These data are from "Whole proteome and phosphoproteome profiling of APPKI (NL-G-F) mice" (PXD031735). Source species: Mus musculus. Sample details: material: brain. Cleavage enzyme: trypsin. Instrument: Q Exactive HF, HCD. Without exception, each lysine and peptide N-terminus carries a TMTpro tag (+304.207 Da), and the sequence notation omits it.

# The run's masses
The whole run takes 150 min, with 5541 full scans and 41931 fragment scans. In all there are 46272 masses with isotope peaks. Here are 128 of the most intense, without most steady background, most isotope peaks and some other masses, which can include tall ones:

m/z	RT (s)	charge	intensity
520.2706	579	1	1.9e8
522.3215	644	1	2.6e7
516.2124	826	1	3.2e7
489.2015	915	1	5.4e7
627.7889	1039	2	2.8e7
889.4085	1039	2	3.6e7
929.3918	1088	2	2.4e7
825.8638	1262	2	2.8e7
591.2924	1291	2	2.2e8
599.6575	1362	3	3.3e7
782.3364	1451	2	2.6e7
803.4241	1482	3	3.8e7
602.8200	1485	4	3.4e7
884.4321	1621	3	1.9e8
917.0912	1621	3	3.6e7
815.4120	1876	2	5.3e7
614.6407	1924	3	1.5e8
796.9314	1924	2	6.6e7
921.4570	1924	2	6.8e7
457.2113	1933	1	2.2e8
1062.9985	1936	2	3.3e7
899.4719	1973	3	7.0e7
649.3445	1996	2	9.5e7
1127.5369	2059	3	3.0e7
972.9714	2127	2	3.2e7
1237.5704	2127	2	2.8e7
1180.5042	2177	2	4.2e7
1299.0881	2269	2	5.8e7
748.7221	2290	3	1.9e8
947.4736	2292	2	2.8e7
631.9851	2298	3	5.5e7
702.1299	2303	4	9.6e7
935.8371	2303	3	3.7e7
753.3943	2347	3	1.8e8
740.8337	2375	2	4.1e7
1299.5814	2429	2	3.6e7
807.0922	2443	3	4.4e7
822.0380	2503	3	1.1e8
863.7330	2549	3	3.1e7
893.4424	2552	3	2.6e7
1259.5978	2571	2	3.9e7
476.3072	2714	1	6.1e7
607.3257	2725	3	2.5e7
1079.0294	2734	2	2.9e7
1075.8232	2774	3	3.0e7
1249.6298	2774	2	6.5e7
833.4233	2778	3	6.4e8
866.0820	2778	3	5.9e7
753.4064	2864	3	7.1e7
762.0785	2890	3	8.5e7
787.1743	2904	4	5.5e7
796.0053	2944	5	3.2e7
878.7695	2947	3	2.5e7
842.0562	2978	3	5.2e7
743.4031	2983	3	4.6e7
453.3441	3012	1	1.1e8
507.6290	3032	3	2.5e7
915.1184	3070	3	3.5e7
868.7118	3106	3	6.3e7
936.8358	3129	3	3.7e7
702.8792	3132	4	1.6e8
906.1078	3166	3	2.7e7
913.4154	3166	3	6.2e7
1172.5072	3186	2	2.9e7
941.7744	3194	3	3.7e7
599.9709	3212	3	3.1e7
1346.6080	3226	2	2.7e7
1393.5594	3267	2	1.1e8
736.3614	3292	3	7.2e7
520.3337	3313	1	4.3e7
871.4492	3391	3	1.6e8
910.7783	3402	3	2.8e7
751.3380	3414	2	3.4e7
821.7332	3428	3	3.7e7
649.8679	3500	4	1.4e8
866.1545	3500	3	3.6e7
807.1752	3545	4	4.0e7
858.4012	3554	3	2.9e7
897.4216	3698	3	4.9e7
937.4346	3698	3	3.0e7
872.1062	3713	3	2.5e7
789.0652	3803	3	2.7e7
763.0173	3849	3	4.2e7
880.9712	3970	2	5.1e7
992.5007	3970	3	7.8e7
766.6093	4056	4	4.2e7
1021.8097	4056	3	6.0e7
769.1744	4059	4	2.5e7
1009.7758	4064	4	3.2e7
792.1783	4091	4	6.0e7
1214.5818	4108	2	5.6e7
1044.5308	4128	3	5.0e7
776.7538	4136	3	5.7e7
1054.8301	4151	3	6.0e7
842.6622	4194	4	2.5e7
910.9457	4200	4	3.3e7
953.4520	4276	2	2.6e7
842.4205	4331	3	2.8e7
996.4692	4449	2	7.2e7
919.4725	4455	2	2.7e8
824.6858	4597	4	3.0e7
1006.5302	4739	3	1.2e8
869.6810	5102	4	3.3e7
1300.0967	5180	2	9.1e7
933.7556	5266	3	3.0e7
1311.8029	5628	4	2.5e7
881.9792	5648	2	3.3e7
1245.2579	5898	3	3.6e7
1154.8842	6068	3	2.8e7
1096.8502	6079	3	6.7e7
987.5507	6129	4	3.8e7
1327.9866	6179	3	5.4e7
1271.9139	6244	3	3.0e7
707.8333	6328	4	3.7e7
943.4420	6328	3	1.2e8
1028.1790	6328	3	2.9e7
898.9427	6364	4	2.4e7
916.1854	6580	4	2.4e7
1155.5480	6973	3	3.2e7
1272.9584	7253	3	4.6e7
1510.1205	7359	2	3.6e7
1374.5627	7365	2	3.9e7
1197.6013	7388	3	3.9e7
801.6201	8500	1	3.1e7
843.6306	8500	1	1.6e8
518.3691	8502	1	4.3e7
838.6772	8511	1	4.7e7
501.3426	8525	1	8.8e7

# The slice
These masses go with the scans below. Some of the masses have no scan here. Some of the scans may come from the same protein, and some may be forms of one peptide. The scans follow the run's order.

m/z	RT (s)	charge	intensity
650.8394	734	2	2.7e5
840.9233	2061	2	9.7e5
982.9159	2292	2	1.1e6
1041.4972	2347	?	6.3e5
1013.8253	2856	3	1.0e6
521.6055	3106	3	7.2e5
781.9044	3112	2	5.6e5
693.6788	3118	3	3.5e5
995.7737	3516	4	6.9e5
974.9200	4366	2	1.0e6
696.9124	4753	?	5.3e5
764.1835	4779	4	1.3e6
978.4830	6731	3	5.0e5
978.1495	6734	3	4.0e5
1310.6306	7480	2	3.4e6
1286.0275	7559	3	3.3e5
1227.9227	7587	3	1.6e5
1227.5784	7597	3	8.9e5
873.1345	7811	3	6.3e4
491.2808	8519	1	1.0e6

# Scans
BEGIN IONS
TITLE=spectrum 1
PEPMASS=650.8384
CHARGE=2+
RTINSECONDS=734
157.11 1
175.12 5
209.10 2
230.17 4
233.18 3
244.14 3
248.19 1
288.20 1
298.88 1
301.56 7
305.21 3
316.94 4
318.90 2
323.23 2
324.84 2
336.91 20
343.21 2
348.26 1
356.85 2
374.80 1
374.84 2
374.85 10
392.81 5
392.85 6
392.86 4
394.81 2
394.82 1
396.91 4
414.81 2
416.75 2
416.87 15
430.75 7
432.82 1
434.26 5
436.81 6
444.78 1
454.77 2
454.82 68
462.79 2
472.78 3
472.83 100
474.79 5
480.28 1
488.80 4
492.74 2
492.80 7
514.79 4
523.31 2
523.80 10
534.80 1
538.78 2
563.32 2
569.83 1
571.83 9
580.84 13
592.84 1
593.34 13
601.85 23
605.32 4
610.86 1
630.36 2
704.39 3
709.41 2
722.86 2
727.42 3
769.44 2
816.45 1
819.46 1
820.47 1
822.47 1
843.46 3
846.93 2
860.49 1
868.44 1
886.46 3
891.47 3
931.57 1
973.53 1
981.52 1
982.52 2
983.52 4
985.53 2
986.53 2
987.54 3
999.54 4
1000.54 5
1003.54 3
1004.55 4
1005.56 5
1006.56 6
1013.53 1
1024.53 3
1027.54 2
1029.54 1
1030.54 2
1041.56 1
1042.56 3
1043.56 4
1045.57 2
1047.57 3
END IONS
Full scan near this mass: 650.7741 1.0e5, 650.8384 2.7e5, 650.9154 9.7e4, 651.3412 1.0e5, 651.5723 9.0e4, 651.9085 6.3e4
Plausible peptides:
1. EGNVRVS(+79.97)R (more likely than not)
Source protein: Guanine nucleotide-binding protein G(I)/G(S)/G(T) subunit beta-2 (Gnb2, P62880) (or a close relative), if the peptide is right
Ions assigned: {"157.11": "y1-H2O", "175.12": "y1", "244.14": "y2-H3PO4", "305.21": "whole tag", "343.21": "y3-H3PO4", "430.75": "b5²⁺", "434.26": "b1", "480.28": "b6²⁺", "514.79": "b7-H3PO4²⁺", "601.85": "precursor-H3PO4²⁺", "605.32": "b3", "704.39": "b4", "769.44": "y7-H3PO4", "843.46": "b5-NH3", "860.49": "b5"}

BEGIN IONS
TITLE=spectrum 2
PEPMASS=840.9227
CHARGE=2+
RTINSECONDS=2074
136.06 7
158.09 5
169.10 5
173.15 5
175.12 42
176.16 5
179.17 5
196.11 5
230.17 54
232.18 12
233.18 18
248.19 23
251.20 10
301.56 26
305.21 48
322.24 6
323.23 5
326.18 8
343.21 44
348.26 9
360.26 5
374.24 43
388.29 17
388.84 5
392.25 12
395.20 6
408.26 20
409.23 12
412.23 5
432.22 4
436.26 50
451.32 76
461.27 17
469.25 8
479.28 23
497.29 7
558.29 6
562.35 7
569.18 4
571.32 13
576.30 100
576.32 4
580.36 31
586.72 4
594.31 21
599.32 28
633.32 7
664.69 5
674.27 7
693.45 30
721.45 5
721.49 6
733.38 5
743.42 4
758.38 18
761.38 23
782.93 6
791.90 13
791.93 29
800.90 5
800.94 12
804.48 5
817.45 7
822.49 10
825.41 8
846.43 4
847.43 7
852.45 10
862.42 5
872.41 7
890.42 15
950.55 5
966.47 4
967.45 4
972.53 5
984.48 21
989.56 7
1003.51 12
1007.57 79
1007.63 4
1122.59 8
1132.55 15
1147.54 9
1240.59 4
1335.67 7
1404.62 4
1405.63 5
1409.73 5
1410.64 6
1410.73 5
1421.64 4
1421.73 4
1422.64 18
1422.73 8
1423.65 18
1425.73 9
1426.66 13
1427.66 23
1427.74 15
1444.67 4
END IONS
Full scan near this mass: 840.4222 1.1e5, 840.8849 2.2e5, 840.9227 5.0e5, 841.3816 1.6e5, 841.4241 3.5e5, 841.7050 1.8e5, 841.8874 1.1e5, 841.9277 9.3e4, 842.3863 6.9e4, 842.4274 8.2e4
Plausible peptides:
1. SS(+79.97)N(+0.98)GQELEK (highly likely)
Source protein: E3 ubiquitin-protein ligase HUWE1 (Huwe1, Q7TMY8)
Ions assigned: {"305.21": "whole tag", "392.25": "b1", "451.32": "y1", "461.27": "b2-H3PO4", "562.35": "y2-H2O", "576.30": "b3-H3PO4", "580.36": "y2", "633.32": "b4-H3PO4", "674.27": "b3", "693.45": "y3", "761.38": "b5-H3PO4", "791.93": "precursor-H3PO4²⁺", "804.48": "y4-H2O", "822.49": "y4", "890.42": "b6-H3PO4", "950.55": "y5", "989.56": "y6-H2O", "1003.51": "b7-H3PO4", "1007.57": "y6", "1122.59": "y7", "1132.55": "b8-H3PO4"}

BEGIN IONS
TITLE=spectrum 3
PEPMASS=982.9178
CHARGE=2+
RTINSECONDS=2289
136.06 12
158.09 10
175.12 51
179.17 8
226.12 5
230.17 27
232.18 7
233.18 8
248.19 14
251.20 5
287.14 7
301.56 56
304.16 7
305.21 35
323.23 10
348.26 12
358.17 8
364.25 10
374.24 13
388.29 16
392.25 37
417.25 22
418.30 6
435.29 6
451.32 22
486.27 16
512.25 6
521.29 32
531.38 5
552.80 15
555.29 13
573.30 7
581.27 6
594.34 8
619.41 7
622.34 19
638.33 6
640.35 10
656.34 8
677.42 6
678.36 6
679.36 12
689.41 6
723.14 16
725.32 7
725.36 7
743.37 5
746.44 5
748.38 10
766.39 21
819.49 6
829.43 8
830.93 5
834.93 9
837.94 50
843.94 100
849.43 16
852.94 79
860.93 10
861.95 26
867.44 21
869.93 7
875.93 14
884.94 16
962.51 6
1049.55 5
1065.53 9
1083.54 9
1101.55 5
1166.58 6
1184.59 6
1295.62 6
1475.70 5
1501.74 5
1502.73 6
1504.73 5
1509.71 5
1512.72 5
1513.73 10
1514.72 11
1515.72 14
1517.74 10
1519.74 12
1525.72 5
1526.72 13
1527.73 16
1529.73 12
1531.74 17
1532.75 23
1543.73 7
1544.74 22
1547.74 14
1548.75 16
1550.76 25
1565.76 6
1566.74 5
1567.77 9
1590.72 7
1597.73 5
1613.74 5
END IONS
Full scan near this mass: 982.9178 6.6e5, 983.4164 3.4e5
Plausible peptides:
1. SETGSTIS(+79.97)M(+15.99)SS(+79.97)LER (highly likely)
2. SETGSTIS(+79.97)M(+15.99)S(+79.97)SLER (less likely)
3. SETGSTISM(+15.99)S(+79.97)S(+79.97)LER (less likely)
Source protein: Adhesion G protein-coupled receptor B3 (Adgrb3, Q80ZF8)
Ions assigned for the first candidate: {"158.09": "y1-NH3", "175.12": "y1", "287.14": "y2-NH3", "304.16": "y2", "305.21": "whole tag", "364.25": "a1", "392.25": "b1", "417.25": "y3", "486.27": "y4-H3PO4", "521.29": "b2", "573.30": "y5-H3PO4", "594.34": "a3", "622.34": "b3", "679.36": "b4", "748.38": "b5-H2O", "766.39": "b5", "849.43": "b6-H2O", "867.44": "b6", "962.51": "b7-H2O", "1049.55": "b8-H3PO4"}

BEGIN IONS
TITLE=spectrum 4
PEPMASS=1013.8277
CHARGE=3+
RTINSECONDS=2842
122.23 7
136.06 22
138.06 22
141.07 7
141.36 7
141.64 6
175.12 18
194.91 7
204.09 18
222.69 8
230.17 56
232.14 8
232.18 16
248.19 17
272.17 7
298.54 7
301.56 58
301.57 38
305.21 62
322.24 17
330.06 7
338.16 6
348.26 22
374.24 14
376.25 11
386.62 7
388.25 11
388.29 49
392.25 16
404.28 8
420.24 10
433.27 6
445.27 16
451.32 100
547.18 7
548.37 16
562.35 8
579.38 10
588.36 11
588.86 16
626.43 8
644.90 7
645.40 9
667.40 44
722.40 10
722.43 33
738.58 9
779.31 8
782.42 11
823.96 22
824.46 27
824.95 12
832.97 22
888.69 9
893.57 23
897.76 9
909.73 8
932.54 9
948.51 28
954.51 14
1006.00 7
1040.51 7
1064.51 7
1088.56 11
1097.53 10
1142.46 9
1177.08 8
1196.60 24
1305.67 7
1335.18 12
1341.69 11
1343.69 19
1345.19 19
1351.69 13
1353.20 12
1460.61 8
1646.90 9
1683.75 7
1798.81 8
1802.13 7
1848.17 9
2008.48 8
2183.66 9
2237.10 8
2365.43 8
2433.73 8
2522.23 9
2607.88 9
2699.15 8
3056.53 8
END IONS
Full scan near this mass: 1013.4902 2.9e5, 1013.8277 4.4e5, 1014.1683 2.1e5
Plausible peptides:
1. SKS(+79.97)GRS(+79.97)LNEDVGEEDSEK picked at isotope +1 (highly likely)
2. S(+79.97)KSGRS(+79.97)LNEDVGEEDSEK picked at isotope +1 (less likely)
Source protein: Regulator of G-protein signaling 12 (Rgs12, Q8CGE9)
Ions assigned for the first candidate: {"305.21": "whole tag", "392.25": "b1", "451.32": "y1", "562.35": "y2-H2O", "667.40": "y3", "782.42": "y4", "893.57": "b3-H3PO4", "1040.51": "y6", "1064.51": "b13²⁺", "1097.53": "y7", "1196.60": "y8"}

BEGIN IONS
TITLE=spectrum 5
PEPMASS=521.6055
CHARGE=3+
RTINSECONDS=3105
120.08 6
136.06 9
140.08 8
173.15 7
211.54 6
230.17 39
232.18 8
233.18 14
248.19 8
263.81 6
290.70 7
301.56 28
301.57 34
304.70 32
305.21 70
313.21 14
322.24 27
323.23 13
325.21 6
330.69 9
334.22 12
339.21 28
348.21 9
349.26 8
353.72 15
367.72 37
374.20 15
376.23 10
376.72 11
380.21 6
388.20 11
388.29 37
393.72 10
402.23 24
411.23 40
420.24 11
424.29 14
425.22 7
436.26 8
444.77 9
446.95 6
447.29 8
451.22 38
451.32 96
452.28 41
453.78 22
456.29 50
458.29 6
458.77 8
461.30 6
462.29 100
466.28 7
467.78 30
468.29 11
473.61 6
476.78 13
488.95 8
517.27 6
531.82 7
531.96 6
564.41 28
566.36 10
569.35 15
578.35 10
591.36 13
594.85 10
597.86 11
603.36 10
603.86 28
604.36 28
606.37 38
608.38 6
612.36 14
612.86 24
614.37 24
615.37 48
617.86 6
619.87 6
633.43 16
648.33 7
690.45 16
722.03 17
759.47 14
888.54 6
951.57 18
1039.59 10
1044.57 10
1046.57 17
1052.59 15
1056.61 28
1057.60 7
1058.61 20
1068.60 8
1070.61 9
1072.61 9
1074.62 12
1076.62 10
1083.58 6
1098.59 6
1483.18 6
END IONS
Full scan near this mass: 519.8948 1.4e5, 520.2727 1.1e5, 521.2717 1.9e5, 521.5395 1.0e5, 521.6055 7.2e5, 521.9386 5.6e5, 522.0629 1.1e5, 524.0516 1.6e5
Plausible peptides:
1. FRS(+79.97)GS(+79.97)LK (highly likely)
Source protein: Dapper homolog 1 (Dact1, Q8R4A3) (or a close relative)
Ions assigned: {"120.08": "imm(F)", "304.70": "b2²⁺", "305.21": "whole tag", "339.21": "b3-H3PO4²⁺", "367.72": "b4-H3PO4²⁺", "388.20": "b3²⁺", "424.29": "a1", "451.22": "b5-H3PO4²⁺", "451.32": "y1", "452.28": "b1", "488.95": "precursor-H3PO4³⁺", "564.41": "y2", "591.36": "b2-NH3", "608.38": "b2", "633.43": "y3-H3PO4", "690.45": "y4-H3PO4"}

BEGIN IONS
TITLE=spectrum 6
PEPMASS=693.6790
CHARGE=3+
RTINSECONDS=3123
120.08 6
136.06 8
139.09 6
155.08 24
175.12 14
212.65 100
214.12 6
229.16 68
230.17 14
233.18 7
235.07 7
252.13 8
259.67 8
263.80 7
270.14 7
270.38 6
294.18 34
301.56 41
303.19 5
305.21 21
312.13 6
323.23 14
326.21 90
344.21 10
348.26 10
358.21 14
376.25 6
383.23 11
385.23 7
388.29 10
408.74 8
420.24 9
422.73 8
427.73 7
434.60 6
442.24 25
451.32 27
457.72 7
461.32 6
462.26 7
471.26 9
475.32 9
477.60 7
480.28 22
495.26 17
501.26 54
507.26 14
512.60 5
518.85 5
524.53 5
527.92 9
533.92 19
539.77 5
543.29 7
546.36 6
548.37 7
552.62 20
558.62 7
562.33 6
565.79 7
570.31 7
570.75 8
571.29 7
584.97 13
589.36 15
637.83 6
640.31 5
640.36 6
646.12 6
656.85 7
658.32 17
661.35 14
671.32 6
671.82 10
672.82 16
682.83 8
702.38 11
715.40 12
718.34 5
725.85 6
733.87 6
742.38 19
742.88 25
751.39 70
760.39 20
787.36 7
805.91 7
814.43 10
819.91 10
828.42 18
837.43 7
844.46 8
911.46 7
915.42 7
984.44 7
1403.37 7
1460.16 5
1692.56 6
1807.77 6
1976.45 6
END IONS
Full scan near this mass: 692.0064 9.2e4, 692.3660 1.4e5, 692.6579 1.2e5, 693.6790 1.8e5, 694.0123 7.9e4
Plausible peptides:
1. RGS(+79.97)QESELRGDPGPPL (almost certain)
Source protein: calcium/calmodulin-dependent protein kinase (Camk1d, Q3UH04)
Ions assigned: {"229.16": "y2", "252.13": "int(PGP)", "259.67": "b2²⁺", "294.18": "b3-H3PO4²⁺", "305.21": "whole tag", "326.21": "y3", "358.21": "b4-H3PO4²⁺", "383.23": "y4", "422.73": "b5-H3PO4²⁺", "442.24": "int(LRGD)", "461.32": "b1", "480.28": "y5", "570.75": "b7-H2O²⁺", "751.39": "b11-H3PO4²⁺", "828.42": "b13-H3PO4²⁺", "844.46": "b5-H3PO4"}

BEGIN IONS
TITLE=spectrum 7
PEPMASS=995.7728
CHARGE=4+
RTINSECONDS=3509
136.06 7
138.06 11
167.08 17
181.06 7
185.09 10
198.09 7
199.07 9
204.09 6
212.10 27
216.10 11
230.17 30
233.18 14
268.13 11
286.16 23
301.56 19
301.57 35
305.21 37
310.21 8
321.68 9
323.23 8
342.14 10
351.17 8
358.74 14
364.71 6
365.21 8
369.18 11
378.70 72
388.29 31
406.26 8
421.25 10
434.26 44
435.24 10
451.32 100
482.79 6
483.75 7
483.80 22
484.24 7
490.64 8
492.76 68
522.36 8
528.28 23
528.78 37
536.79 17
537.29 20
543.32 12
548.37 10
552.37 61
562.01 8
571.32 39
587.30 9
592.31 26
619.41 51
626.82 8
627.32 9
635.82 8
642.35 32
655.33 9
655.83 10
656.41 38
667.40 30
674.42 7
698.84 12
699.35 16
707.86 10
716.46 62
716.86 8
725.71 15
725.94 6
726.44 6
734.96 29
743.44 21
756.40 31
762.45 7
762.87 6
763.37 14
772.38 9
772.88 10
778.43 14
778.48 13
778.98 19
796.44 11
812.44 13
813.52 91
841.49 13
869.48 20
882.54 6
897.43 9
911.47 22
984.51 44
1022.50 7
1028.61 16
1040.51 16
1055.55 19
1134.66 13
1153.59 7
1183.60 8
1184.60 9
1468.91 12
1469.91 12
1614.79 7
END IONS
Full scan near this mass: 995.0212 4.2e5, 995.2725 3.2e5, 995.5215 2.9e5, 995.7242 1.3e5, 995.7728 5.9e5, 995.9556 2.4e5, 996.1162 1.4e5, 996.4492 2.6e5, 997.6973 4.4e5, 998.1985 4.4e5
Plausible peptides: no reliable match

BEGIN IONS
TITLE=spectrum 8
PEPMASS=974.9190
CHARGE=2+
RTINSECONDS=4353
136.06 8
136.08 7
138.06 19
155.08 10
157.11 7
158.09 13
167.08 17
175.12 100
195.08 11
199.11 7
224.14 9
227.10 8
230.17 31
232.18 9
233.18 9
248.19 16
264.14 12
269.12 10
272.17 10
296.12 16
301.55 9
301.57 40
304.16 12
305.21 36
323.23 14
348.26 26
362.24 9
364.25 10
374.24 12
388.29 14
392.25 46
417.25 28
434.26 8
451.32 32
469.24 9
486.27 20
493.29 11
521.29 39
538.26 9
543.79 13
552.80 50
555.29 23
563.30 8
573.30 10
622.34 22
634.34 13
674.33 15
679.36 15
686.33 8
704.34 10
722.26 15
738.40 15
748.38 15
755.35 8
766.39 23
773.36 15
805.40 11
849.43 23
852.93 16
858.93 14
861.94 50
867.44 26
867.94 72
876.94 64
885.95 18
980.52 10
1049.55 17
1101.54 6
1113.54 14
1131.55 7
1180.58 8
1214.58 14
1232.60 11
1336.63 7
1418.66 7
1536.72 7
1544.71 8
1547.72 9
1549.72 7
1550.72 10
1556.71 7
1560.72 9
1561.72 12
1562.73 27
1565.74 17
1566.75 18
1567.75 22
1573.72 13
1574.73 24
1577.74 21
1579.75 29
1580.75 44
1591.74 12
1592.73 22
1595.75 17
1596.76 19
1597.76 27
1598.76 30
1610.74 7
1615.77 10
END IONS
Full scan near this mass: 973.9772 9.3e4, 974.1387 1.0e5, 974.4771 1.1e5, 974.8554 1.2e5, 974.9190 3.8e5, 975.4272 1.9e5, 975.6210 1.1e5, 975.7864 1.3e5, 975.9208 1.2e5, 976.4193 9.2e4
Relative to scan 3, the neutral mass is about 16.00 Da lighter. The peaks in common include that scan's b2, b3, b4, b5, b6, y1, y2 and y3.
Plausible peptides:
1. SETGSTIS(+79.97)MSS(+79.97)LER (highly likely)
Source protein: Adhesion G protein-coupled receptor B3 (Adgrb3, Q80ZF8)
Ions assigned: {"157.11": "y1-H2O", "158.09": "y1-NH3", "175.12": "y1", "304.16": "y2", "305.21": "whole tag", "364.25": "a1", "392.25": "b1", "417.25": "y3", "486.27": "y4-H3PO4", "493.29": "a2", "521.29": "b2", "573.30": "y5-H3PO4", "622.34": "b3", "679.36": "b4", "704.34": "y6-H3PO4", "738.40": "a5", "748.38": "b5-H2O", "766.39": "b5", "849.43": "b6-H2O", "867.44": "b6", "980.52": "b7", "1049.55": "b8-H3PO4", "1180.58": "b9-H3PO4"}

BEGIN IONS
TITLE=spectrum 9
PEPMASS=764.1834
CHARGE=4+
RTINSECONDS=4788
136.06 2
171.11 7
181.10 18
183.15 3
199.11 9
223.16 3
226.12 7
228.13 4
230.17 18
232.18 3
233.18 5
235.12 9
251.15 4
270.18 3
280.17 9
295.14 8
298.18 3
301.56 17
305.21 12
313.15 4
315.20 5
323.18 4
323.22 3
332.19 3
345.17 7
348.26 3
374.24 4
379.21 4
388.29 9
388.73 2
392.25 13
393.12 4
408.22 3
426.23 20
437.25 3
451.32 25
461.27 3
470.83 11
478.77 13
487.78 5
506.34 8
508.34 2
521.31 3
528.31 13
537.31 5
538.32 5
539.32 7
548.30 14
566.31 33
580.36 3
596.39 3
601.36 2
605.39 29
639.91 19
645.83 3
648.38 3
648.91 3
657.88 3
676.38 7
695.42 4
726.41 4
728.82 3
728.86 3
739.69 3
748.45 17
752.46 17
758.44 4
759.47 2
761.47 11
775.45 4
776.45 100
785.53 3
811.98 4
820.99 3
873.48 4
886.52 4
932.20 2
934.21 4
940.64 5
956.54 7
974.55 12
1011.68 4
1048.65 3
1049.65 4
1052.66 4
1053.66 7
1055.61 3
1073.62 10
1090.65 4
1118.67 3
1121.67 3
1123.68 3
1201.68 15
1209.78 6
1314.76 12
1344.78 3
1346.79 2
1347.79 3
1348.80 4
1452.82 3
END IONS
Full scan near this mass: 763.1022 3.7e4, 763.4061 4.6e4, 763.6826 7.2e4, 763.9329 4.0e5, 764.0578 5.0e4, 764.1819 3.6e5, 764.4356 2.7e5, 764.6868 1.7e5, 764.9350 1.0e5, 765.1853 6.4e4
Plausible peptides:
1. SSSPLPTVQLHPQS(+79.97)PTAGKK picked at isotope +1 (almost certain)
Source protein: Protocadherin 7 (Pcdh7, A0A0A6YY83)
Ions assigned: {"171.11": "int(PT-CO)", "181.10": "int(PT-H2O)", "199.11": "int(PT)", "223.16": "int(LH-CO)", "226.12": "int(PQ)", "228.13": "int(VQ)", "235.12": "int(HP)", "251.15": "int(LH)", "280.17": "int(SPL-H2O)", "298.18": "int(SPL)", "305.21": "whole tag", "379.21": "int(QLH)", "392.25": "b1", "393.12": "int(PQS(+79.97))", "426.23": "int(PTVQ)", "451.32": "y1", "461.27": "b2-H2O", "470.83": "y3²⁺", "506.34": "y4²⁺", "538.32": "a3", "539.32": "int(PTVQL)", "548.30": "b3-H2O", "566.31": "b3", "596.39": "y6-H2O²⁺", "605.39": "y6²⁺", "639.91": "y7-H3PO4²⁺", "676.38": "int(PTVQLH)", "726.41": "b11²⁺", "748.45": "a5", "752.46": "y9-H3PO4²⁺", "758.44": "b5-H2O", "759.47": "int(PTAGK)", "776.45": "b5", "820.99": "y10-H3PO4²⁺", "873.48": "b14-H3PO4²⁺", "940.64": "y3", "956.54": "b7-H2O", "974.55": "b7", "1011.68": "y4", "1055.61": "b8-H2O", "1073.62": "b8", "1201.68": "b9", "1209.78": "y6", "1314.76": "b10"}

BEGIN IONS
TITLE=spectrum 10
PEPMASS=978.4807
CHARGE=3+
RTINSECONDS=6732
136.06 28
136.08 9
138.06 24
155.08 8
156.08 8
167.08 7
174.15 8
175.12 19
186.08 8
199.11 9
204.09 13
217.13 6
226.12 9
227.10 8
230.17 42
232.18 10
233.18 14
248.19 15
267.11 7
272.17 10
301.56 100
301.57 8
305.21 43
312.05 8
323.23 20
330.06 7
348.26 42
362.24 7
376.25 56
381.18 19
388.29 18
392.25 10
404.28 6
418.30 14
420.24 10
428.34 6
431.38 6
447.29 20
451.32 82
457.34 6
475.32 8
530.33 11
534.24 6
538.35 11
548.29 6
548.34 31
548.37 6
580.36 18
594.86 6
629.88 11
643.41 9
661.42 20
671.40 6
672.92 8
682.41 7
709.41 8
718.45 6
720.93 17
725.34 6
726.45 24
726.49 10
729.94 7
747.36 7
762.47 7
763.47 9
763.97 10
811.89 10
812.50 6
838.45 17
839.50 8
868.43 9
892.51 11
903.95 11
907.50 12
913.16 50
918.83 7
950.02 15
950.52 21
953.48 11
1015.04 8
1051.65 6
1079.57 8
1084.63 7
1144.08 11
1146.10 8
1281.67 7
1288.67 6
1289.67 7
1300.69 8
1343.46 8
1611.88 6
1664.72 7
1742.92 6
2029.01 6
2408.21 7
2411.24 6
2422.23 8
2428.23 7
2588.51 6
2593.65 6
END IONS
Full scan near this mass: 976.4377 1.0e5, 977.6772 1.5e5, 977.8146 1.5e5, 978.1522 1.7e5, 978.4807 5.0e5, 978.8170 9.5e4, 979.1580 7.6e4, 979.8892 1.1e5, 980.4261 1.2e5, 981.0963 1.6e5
Plausible peptides:
1. AATITGT(+79.97)LSRIS(+79.97)LNDDEEEK picked at isotope +2 (about even)
2. AATITGTLS(+79.97)RIS(+79.97)LNDDEEEK picked at isotope +2 (less likely)
3. AATIT(+79.97)GTLSRIS(+79.97)LNDDEEEK picked at isotope +2 (less likely)
4. AATITGT(+79.97)LS(+79.97)RISLNDDEEEK picked at isotope +2 (less likely)
Source protein: Adhesion G protein-coupled receptor B3 (Adgrb3, Q80ZF8)
Ions assigned for the first candidate: {"305.21": "whole tag", "348.26": "a1", "376.25": "b1", "447.29": "b2", "451.32": "y1", "530.33": "b3-H2O", "548.34": "b3", "580.36": "y2", "629.88": "b10-H3PO4²⁺", "643.41": "b4-H2O", "661.42": "b4", "709.41": "y3", "762.47": "b5", "763.47": "b5+i", "838.45": "y4", "953.48": "y5"}

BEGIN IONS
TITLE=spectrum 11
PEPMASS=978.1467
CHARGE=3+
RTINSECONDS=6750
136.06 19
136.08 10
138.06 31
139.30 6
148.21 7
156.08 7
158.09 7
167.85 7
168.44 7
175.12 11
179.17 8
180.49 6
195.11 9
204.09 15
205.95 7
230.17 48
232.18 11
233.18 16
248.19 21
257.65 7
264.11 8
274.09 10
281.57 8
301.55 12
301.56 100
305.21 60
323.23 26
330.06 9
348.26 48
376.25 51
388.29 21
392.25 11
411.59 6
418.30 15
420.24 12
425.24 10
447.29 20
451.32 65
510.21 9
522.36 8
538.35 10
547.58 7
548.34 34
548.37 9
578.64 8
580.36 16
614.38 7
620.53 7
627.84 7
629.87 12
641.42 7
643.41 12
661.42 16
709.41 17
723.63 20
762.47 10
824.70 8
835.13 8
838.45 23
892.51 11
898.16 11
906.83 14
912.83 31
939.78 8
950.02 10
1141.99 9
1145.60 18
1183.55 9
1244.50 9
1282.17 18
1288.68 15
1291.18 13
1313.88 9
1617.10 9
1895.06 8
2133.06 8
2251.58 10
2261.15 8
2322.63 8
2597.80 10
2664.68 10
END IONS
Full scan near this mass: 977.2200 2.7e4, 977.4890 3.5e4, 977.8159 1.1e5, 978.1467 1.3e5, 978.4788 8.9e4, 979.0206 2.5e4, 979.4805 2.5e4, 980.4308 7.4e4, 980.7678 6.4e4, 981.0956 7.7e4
Plausible peptides:
1. AATITGT(+79.97)LSRIS(+79.97)LNDDEEEK picked at isotope +1 (about even)
2. AATITGTLS(+79.97)RIS(+79.97)LNDDEEEK picked at isotope +1 (less likely)
Source protein: Adhesion G protein-coupled receptor B3 (Adgrb3, Q80ZF8)
Ions assigned for the first candidate: {"305.21": "whole tag", "348.26": "a1", "376.25": "b1", "447.29": "b2", "451.32": "y1", "548.34": "b3", "580.36": "y2", "629.87": "b10-H3PO4²⁺", "643.41": "b4-H2O", "661.42": "b4", "709.41": "y3", "762.47": "b5", "838.45": "y4", "1183.55": "y17-H2O²⁺"}

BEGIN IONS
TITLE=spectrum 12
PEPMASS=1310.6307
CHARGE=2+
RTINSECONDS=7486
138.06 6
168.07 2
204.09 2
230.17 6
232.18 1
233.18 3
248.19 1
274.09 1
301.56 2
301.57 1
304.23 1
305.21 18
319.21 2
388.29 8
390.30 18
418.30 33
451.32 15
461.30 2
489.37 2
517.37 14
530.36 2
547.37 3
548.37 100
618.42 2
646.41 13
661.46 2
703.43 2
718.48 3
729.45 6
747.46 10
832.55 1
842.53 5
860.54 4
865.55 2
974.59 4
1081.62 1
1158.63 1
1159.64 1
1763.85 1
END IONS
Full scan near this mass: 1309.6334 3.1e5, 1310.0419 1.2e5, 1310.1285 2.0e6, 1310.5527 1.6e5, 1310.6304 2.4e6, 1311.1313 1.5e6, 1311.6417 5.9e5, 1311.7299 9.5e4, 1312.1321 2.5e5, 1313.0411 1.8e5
Plausible peptides:
1. IVETINS(+79.97)DS(+79.97)DSEFGIPK picked at isotope +1 (highly likely)
Source protein: DNA topoisomerase 2-beta (Top2b, Q64511)
Ions assigned: {"305.21": "whole tag", "390.30": "a1", "418.30": "b1", "451.32": "y1", "489.37": "a2", "517.37": "b2", "530.36": "y2-H2O", "548.37": "y2", "618.42": "a3", "646.41": "b3", "661.46": "y3", "718.48": "y4", "729.45": "b4-H2O", "747.46": "b4", "832.55": "a5", "842.53": "b5-H2O", "860.54": "b5", "865.55": "y5", "974.59": "b6", "1081.62": "y7", "1158.63": "b8-H3PO4", "1159.64": "b8-H3PO4+i"}

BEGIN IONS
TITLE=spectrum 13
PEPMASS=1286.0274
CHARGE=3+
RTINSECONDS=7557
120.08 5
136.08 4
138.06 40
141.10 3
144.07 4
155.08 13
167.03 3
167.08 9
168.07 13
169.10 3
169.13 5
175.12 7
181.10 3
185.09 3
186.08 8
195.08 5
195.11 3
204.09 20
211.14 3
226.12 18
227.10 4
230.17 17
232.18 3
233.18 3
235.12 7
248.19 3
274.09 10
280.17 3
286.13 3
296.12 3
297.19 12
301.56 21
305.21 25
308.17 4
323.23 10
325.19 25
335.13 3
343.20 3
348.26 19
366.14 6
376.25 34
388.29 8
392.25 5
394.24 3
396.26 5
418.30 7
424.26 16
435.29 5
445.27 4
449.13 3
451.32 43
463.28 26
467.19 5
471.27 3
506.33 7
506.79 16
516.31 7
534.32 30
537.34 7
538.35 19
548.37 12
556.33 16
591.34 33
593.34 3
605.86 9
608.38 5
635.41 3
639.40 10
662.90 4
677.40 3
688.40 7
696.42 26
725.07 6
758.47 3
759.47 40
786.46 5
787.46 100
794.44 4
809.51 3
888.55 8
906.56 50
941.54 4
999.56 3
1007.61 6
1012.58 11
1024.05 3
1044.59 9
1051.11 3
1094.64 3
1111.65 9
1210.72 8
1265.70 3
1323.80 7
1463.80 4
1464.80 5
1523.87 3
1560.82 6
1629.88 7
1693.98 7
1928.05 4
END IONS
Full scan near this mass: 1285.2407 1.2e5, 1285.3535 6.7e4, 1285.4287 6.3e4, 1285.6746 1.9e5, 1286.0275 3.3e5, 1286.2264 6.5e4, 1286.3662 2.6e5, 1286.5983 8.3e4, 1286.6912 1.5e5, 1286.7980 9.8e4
Plausible peptides:
1. ASAGPVPGAVVIAEGLHPSLPS(+79.97)PTGNSTPLGTSK picked at isotope +1 (highly likely)
2. ASAGPVPGAVVIAEGLHPS(+79.97)LPSPTGNSTPLGTSK picked at isotope +1 (less likely)
Source protein: TBC1 domain family member 10B (Tbc1d10b, Q8BHL3)
Ions assigned for the first candidate: {"155.08": "int(GP)", "167.08": "int(PS-H2O)", "185.09": "int(PS)", "211.14": "int(LP)", "226.12": "int(AGP)", "235.12": "int(HP)", "305.21": "whole tag", "308.17": "int(GLH)", "325.19": "int(AGPV)", "348.26": "a1", "376.25": "b1", "424.26": "int(PGAVV)", "435.29": "a2", "445.27": "b2-H2O", "451.32": "y1", "463.28": "b2", "506.33": "a3", "516.31": "b3-H2O", "534.32": "b3", "537.34": "int(PGAVVI)", "538.35": "y2", "591.34": "b4", "639.40": "y3", "688.40": "b5", "696.42": "y4", "759.47": "a6", "787.46": "b6", "809.51": "y5", "888.55": "y6-H2O", "906.56": "y6", "941.54": "b8", "1007.61": "y7", "1012.58": "b9", "1094.64": "y8", "1111.65": "b10", "1210.72": "b11", "1265.70": "y10", "1323.80": "b12", "1463.80": "y12", "1464.80": "y12+i", "1523.87": "b14", "1629.88": "y14-H3PO4", "1693.98": "b16", "1928.05": "precursor²⁺"}

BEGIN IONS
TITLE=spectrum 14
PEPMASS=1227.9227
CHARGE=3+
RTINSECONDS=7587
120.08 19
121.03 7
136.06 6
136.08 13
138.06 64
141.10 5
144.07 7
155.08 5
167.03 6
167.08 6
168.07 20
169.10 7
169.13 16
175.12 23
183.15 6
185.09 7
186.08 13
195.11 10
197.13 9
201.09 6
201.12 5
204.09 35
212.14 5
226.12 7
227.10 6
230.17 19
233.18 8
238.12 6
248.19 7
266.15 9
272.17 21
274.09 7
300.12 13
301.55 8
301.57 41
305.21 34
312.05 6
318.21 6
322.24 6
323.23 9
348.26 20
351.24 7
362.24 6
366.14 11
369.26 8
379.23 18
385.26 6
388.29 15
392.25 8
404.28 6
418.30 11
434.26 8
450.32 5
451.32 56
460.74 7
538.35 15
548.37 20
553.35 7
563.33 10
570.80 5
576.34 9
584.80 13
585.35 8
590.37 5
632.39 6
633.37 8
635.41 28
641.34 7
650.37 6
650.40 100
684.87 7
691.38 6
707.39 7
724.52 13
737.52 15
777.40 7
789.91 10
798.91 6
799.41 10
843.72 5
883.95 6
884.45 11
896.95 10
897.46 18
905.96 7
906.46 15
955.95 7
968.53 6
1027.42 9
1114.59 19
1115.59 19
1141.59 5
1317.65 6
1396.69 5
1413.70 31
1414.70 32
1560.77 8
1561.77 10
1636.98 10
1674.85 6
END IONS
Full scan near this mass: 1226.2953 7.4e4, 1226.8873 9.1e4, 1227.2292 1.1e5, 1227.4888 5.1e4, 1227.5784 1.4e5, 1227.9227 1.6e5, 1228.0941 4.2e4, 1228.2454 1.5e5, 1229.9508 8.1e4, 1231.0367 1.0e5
Plausible peptides:
1. KTS(+79.97)FDQDS(+79.97)DVDIFPSDFTSEPPALPR picked at isotope +2 (more likely than not)
2. KT(+79.97)SFDQDS(+79.97)DVDIFPSDFTSEPPALPR picked at isotope +2 (less likely)
Source protein: DNA topoisomerase 2-beta (Top2b, Q64511)
Ions assigned for the first candidate: {"120.08": "imm(F)", "175.12": "y1", "266.15": "int(PPA)", "272.17": "y2", "300.12": "int(PSD)", "305.21": "whole tag", "369.26": "b1²⁺", "379.23": "int(PPAL)", "385.26": "y3", "553.35": "y5", "585.35": "b5-H3PO4²⁺", "633.37": "y6-NH3", "650.40": "y6", "737.52": "b1", "1114.59": "y10", "1115.59": "y10+i", "1413.70": "y13", "1414.70": "y13+i", "1560.77": "y14", "1561.77": "y14+i"}

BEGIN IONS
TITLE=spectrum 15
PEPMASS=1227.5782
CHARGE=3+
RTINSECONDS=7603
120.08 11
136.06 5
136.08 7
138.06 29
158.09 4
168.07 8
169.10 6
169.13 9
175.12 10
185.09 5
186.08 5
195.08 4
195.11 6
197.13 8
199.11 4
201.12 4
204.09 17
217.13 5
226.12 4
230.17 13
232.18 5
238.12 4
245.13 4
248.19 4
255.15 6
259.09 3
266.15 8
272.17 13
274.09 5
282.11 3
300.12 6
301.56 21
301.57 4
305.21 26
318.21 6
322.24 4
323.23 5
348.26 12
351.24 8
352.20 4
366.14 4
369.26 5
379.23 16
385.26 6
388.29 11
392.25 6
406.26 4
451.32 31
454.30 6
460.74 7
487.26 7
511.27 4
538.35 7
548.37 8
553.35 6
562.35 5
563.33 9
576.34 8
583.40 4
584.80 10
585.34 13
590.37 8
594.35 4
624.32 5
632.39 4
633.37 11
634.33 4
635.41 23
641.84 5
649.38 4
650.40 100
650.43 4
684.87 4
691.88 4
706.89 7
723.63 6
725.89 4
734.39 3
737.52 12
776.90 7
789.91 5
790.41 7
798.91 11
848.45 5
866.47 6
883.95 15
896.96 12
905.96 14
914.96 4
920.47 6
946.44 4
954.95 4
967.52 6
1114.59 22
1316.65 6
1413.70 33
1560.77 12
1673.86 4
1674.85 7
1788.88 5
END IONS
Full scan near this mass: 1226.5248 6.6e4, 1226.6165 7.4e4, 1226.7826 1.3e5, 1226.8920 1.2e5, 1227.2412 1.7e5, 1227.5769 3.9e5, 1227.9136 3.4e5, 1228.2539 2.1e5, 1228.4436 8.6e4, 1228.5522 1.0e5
Plausible peptides:
1. KTS(+79.97)FDQDS(+79.97)DVDIFPSDFTSEPPALPR picked at isotope +1 (more likely than not)
2. KT(+79.97)SFDQDS(+79.97)DVDIFPSDFTSEPPALPR picked at isotope +1 (less likely)
Source protein: DNA topoisomerase 2-beta (Top2b, Q64511)
Ions assigned for the first candidate: {"120.08": "imm(F)", "158.09": "y1-NH3", "175.12": "y1", "255.15": "y2-NH3", "266.15": "int(PPA)", "272.17": "y2", "282.11": "int(PSD-H2O)", "300.12": "int(PSD)", "305.21": "whole tag", "369.26": "b1²⁺", "379.23": "int(PPAL)", "385.26": "y3", "454.30": "b3-H3PO4²⁺", "553.35": "y5", "585.34": "b5-H3PO4²⁺", "633.37": "y6-NH3", "634.33": "b5²⁺", "649.38": "b6-H3PO4²⁺", "650.40": "y6", "706.89": "b7-H3PO4²⁺", "737.52": "b1", "866.47": "y8", "954.95": "b11-H3PO4²⁺", "967.52": "y9", "1114.59": "y10", "1316.65": "y12", "1413.70": "y13", "1560.77": "y14", "1673.86": "y15", "1674.85": "y15+i", "1788.88": "y16"}

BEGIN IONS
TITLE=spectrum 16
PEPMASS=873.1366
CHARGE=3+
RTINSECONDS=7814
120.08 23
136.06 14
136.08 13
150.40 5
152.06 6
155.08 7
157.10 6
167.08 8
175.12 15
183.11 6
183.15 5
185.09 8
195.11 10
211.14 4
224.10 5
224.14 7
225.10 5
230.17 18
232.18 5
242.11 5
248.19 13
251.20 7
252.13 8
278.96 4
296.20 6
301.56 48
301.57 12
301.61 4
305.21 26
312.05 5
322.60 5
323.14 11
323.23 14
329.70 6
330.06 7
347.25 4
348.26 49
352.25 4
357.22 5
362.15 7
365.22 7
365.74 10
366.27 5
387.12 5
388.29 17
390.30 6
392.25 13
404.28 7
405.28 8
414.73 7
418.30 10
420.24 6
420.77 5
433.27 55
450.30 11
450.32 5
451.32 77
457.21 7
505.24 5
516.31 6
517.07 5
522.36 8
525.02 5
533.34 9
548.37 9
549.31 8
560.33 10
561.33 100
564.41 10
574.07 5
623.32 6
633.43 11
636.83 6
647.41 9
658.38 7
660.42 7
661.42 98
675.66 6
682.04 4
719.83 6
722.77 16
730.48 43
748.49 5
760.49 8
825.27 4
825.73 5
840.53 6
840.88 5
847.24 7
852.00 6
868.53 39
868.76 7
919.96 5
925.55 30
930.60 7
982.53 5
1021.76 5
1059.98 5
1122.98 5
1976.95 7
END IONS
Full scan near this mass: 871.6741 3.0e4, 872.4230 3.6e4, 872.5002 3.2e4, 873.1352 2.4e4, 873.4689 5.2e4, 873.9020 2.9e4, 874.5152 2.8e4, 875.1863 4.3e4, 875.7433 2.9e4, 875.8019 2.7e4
Plausible peptides:
1. QQPPLGPSS(+79.97)SLLSLPS(+79.97)LK (less likely)
2. QQPPLGPSSS(+79.97)LLSLPS(+79.97)LK (less likely)
3. QQPPLGPS(+79.97)SSLLSLPS(+79.97)LK (less likely)
Source protein: TBC1 domain family member 10B (Tbc1d10b, Q8BHL3)
Ions assigned for the first candidate: {"224.10": "int(GPS-H2O)", "242.11": "int(GPS)", "305.21": "whole tag", "365.22": "int(PPLG)", "365.74": "y4-H3PO4²⁺", "405.28": "a1", "414.73": "y4²⁺", "433.27": "b1", "451.32": "y1", "533.34": "a2", "549.31": "int(PPLGPS)", "561.33": "b2", "564.41": "y2", "633.43": "y3-H3PO4", "658.38": "b3", "730.48": "y4-H3PO4", "840.53": "a5", "868.53": "b5", "925.55": "b6", "930.60": "y6-H3PO4"}

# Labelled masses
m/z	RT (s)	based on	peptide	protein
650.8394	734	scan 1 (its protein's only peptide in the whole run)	EGNVRVS(+79.97)R (uncertain)	Gnb2 (or a close relative), if the peptide is right (rests on one peptide)
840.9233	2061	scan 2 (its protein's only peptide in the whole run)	SS(+79.97)N(+0.98)GQELEK	Huwe1 (rests on one peptide)
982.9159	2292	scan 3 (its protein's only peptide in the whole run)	SETGSTIS(+79.97)M(+15.99)SS(+79.97)LER (site uncertain)	Adgrb3 (rests on one peptide)
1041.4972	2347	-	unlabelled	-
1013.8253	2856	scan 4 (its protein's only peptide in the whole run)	SKS(+79.97)GRS(+79.97)LNEDVGEEDSEK picked at isotope +1 (site uncertain)	Rgs12 (rests on one peptide)
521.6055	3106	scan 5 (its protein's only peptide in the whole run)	FRS(+79.97)GS(+79.97)LK	Dact1 (or a close relative) (rests on one peptide)
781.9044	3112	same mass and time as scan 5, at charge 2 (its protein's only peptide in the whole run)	FRS(+79.97)GS(+79.97)LK	Dact1 (or a close relative) (rests on one peptide)
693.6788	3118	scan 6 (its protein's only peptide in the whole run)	RGS(+79.97)QESELRGDPGPPL	Camk1d (rests on one peptide)
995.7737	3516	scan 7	unlabelled	-
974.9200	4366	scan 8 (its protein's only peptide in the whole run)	SETGSTIS(+79.97)MSS(+79.97)LER	Adgrb3 (rests on one peptide)
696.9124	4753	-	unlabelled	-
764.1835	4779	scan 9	SSSPLPTVQLHPQS(+79.97)PTAGKK picked at isotope +1	Pcdh7
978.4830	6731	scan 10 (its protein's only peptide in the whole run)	AATITGT(+79.97)LSRIS(+79.97)LNDDEEEK picked at isotope +2 (site uncertain)	Adgrb3 (rests on one peptide)
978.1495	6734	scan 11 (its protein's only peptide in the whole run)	AATITGT(+79.97)LSRIS(+79.97)LNDDEEEK picked at isotope +1 (site uncertain)	Adgrb3 (rests on one peptide)
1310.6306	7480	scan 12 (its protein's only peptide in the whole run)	IVETINS(+79.97)DS(+79.97)DSEFGIPK picked at isotope +1	Top2b (rests on one peptide)
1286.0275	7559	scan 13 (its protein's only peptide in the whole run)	ASAGPVPGAVVIAEGLHPSLPS(+79.97)PTGNSTPLGTSK picked at isotope +1 (site uncertain)	Tbc1d10b (rests on one peptide)
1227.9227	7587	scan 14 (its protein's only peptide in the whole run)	KTS(+79.97)FDQDS(+79.97)DVDIFPSDFTSEPPALPR picked at isotope +2 (site uncertain)	Top2b (rests on one peptide)
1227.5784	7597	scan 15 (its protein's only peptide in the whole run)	KTS(+79.97)FDQDS(+79.97)DVDIFPSDFTSEPPALPR picked at isotope +1 (site uncertain)	Top2b (rests on one peptide)
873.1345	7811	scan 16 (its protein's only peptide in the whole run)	QQPPLGPSS(+79.97)SLLSLPS(+79.97)LK (site uncertain)	Tbc1d10b (rests on one peptide)
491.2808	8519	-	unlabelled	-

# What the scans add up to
- Scans 3, 8, 10 and 11: 2 peptides of Adhesion G protein-coupled receptor B3 (Adgrb3, Q80ZF8). These scans cover residues 1209-1228 and 1401-1414 of its 1522 residues.
- Scans 12, 14 and 15: 2 peptides of DNA topoisomerase 2-beta (Top2b, Q64511). These scans cover residues 1503-1519 and 1561-1586 of its 1612 residues.
- Scans 13 and 16: 2 peptides of TBC1 domain family member 10B (Tbc1d10b, Q8BHL3). These scans cover residues 635-652 and 672-705 of its 798 residues.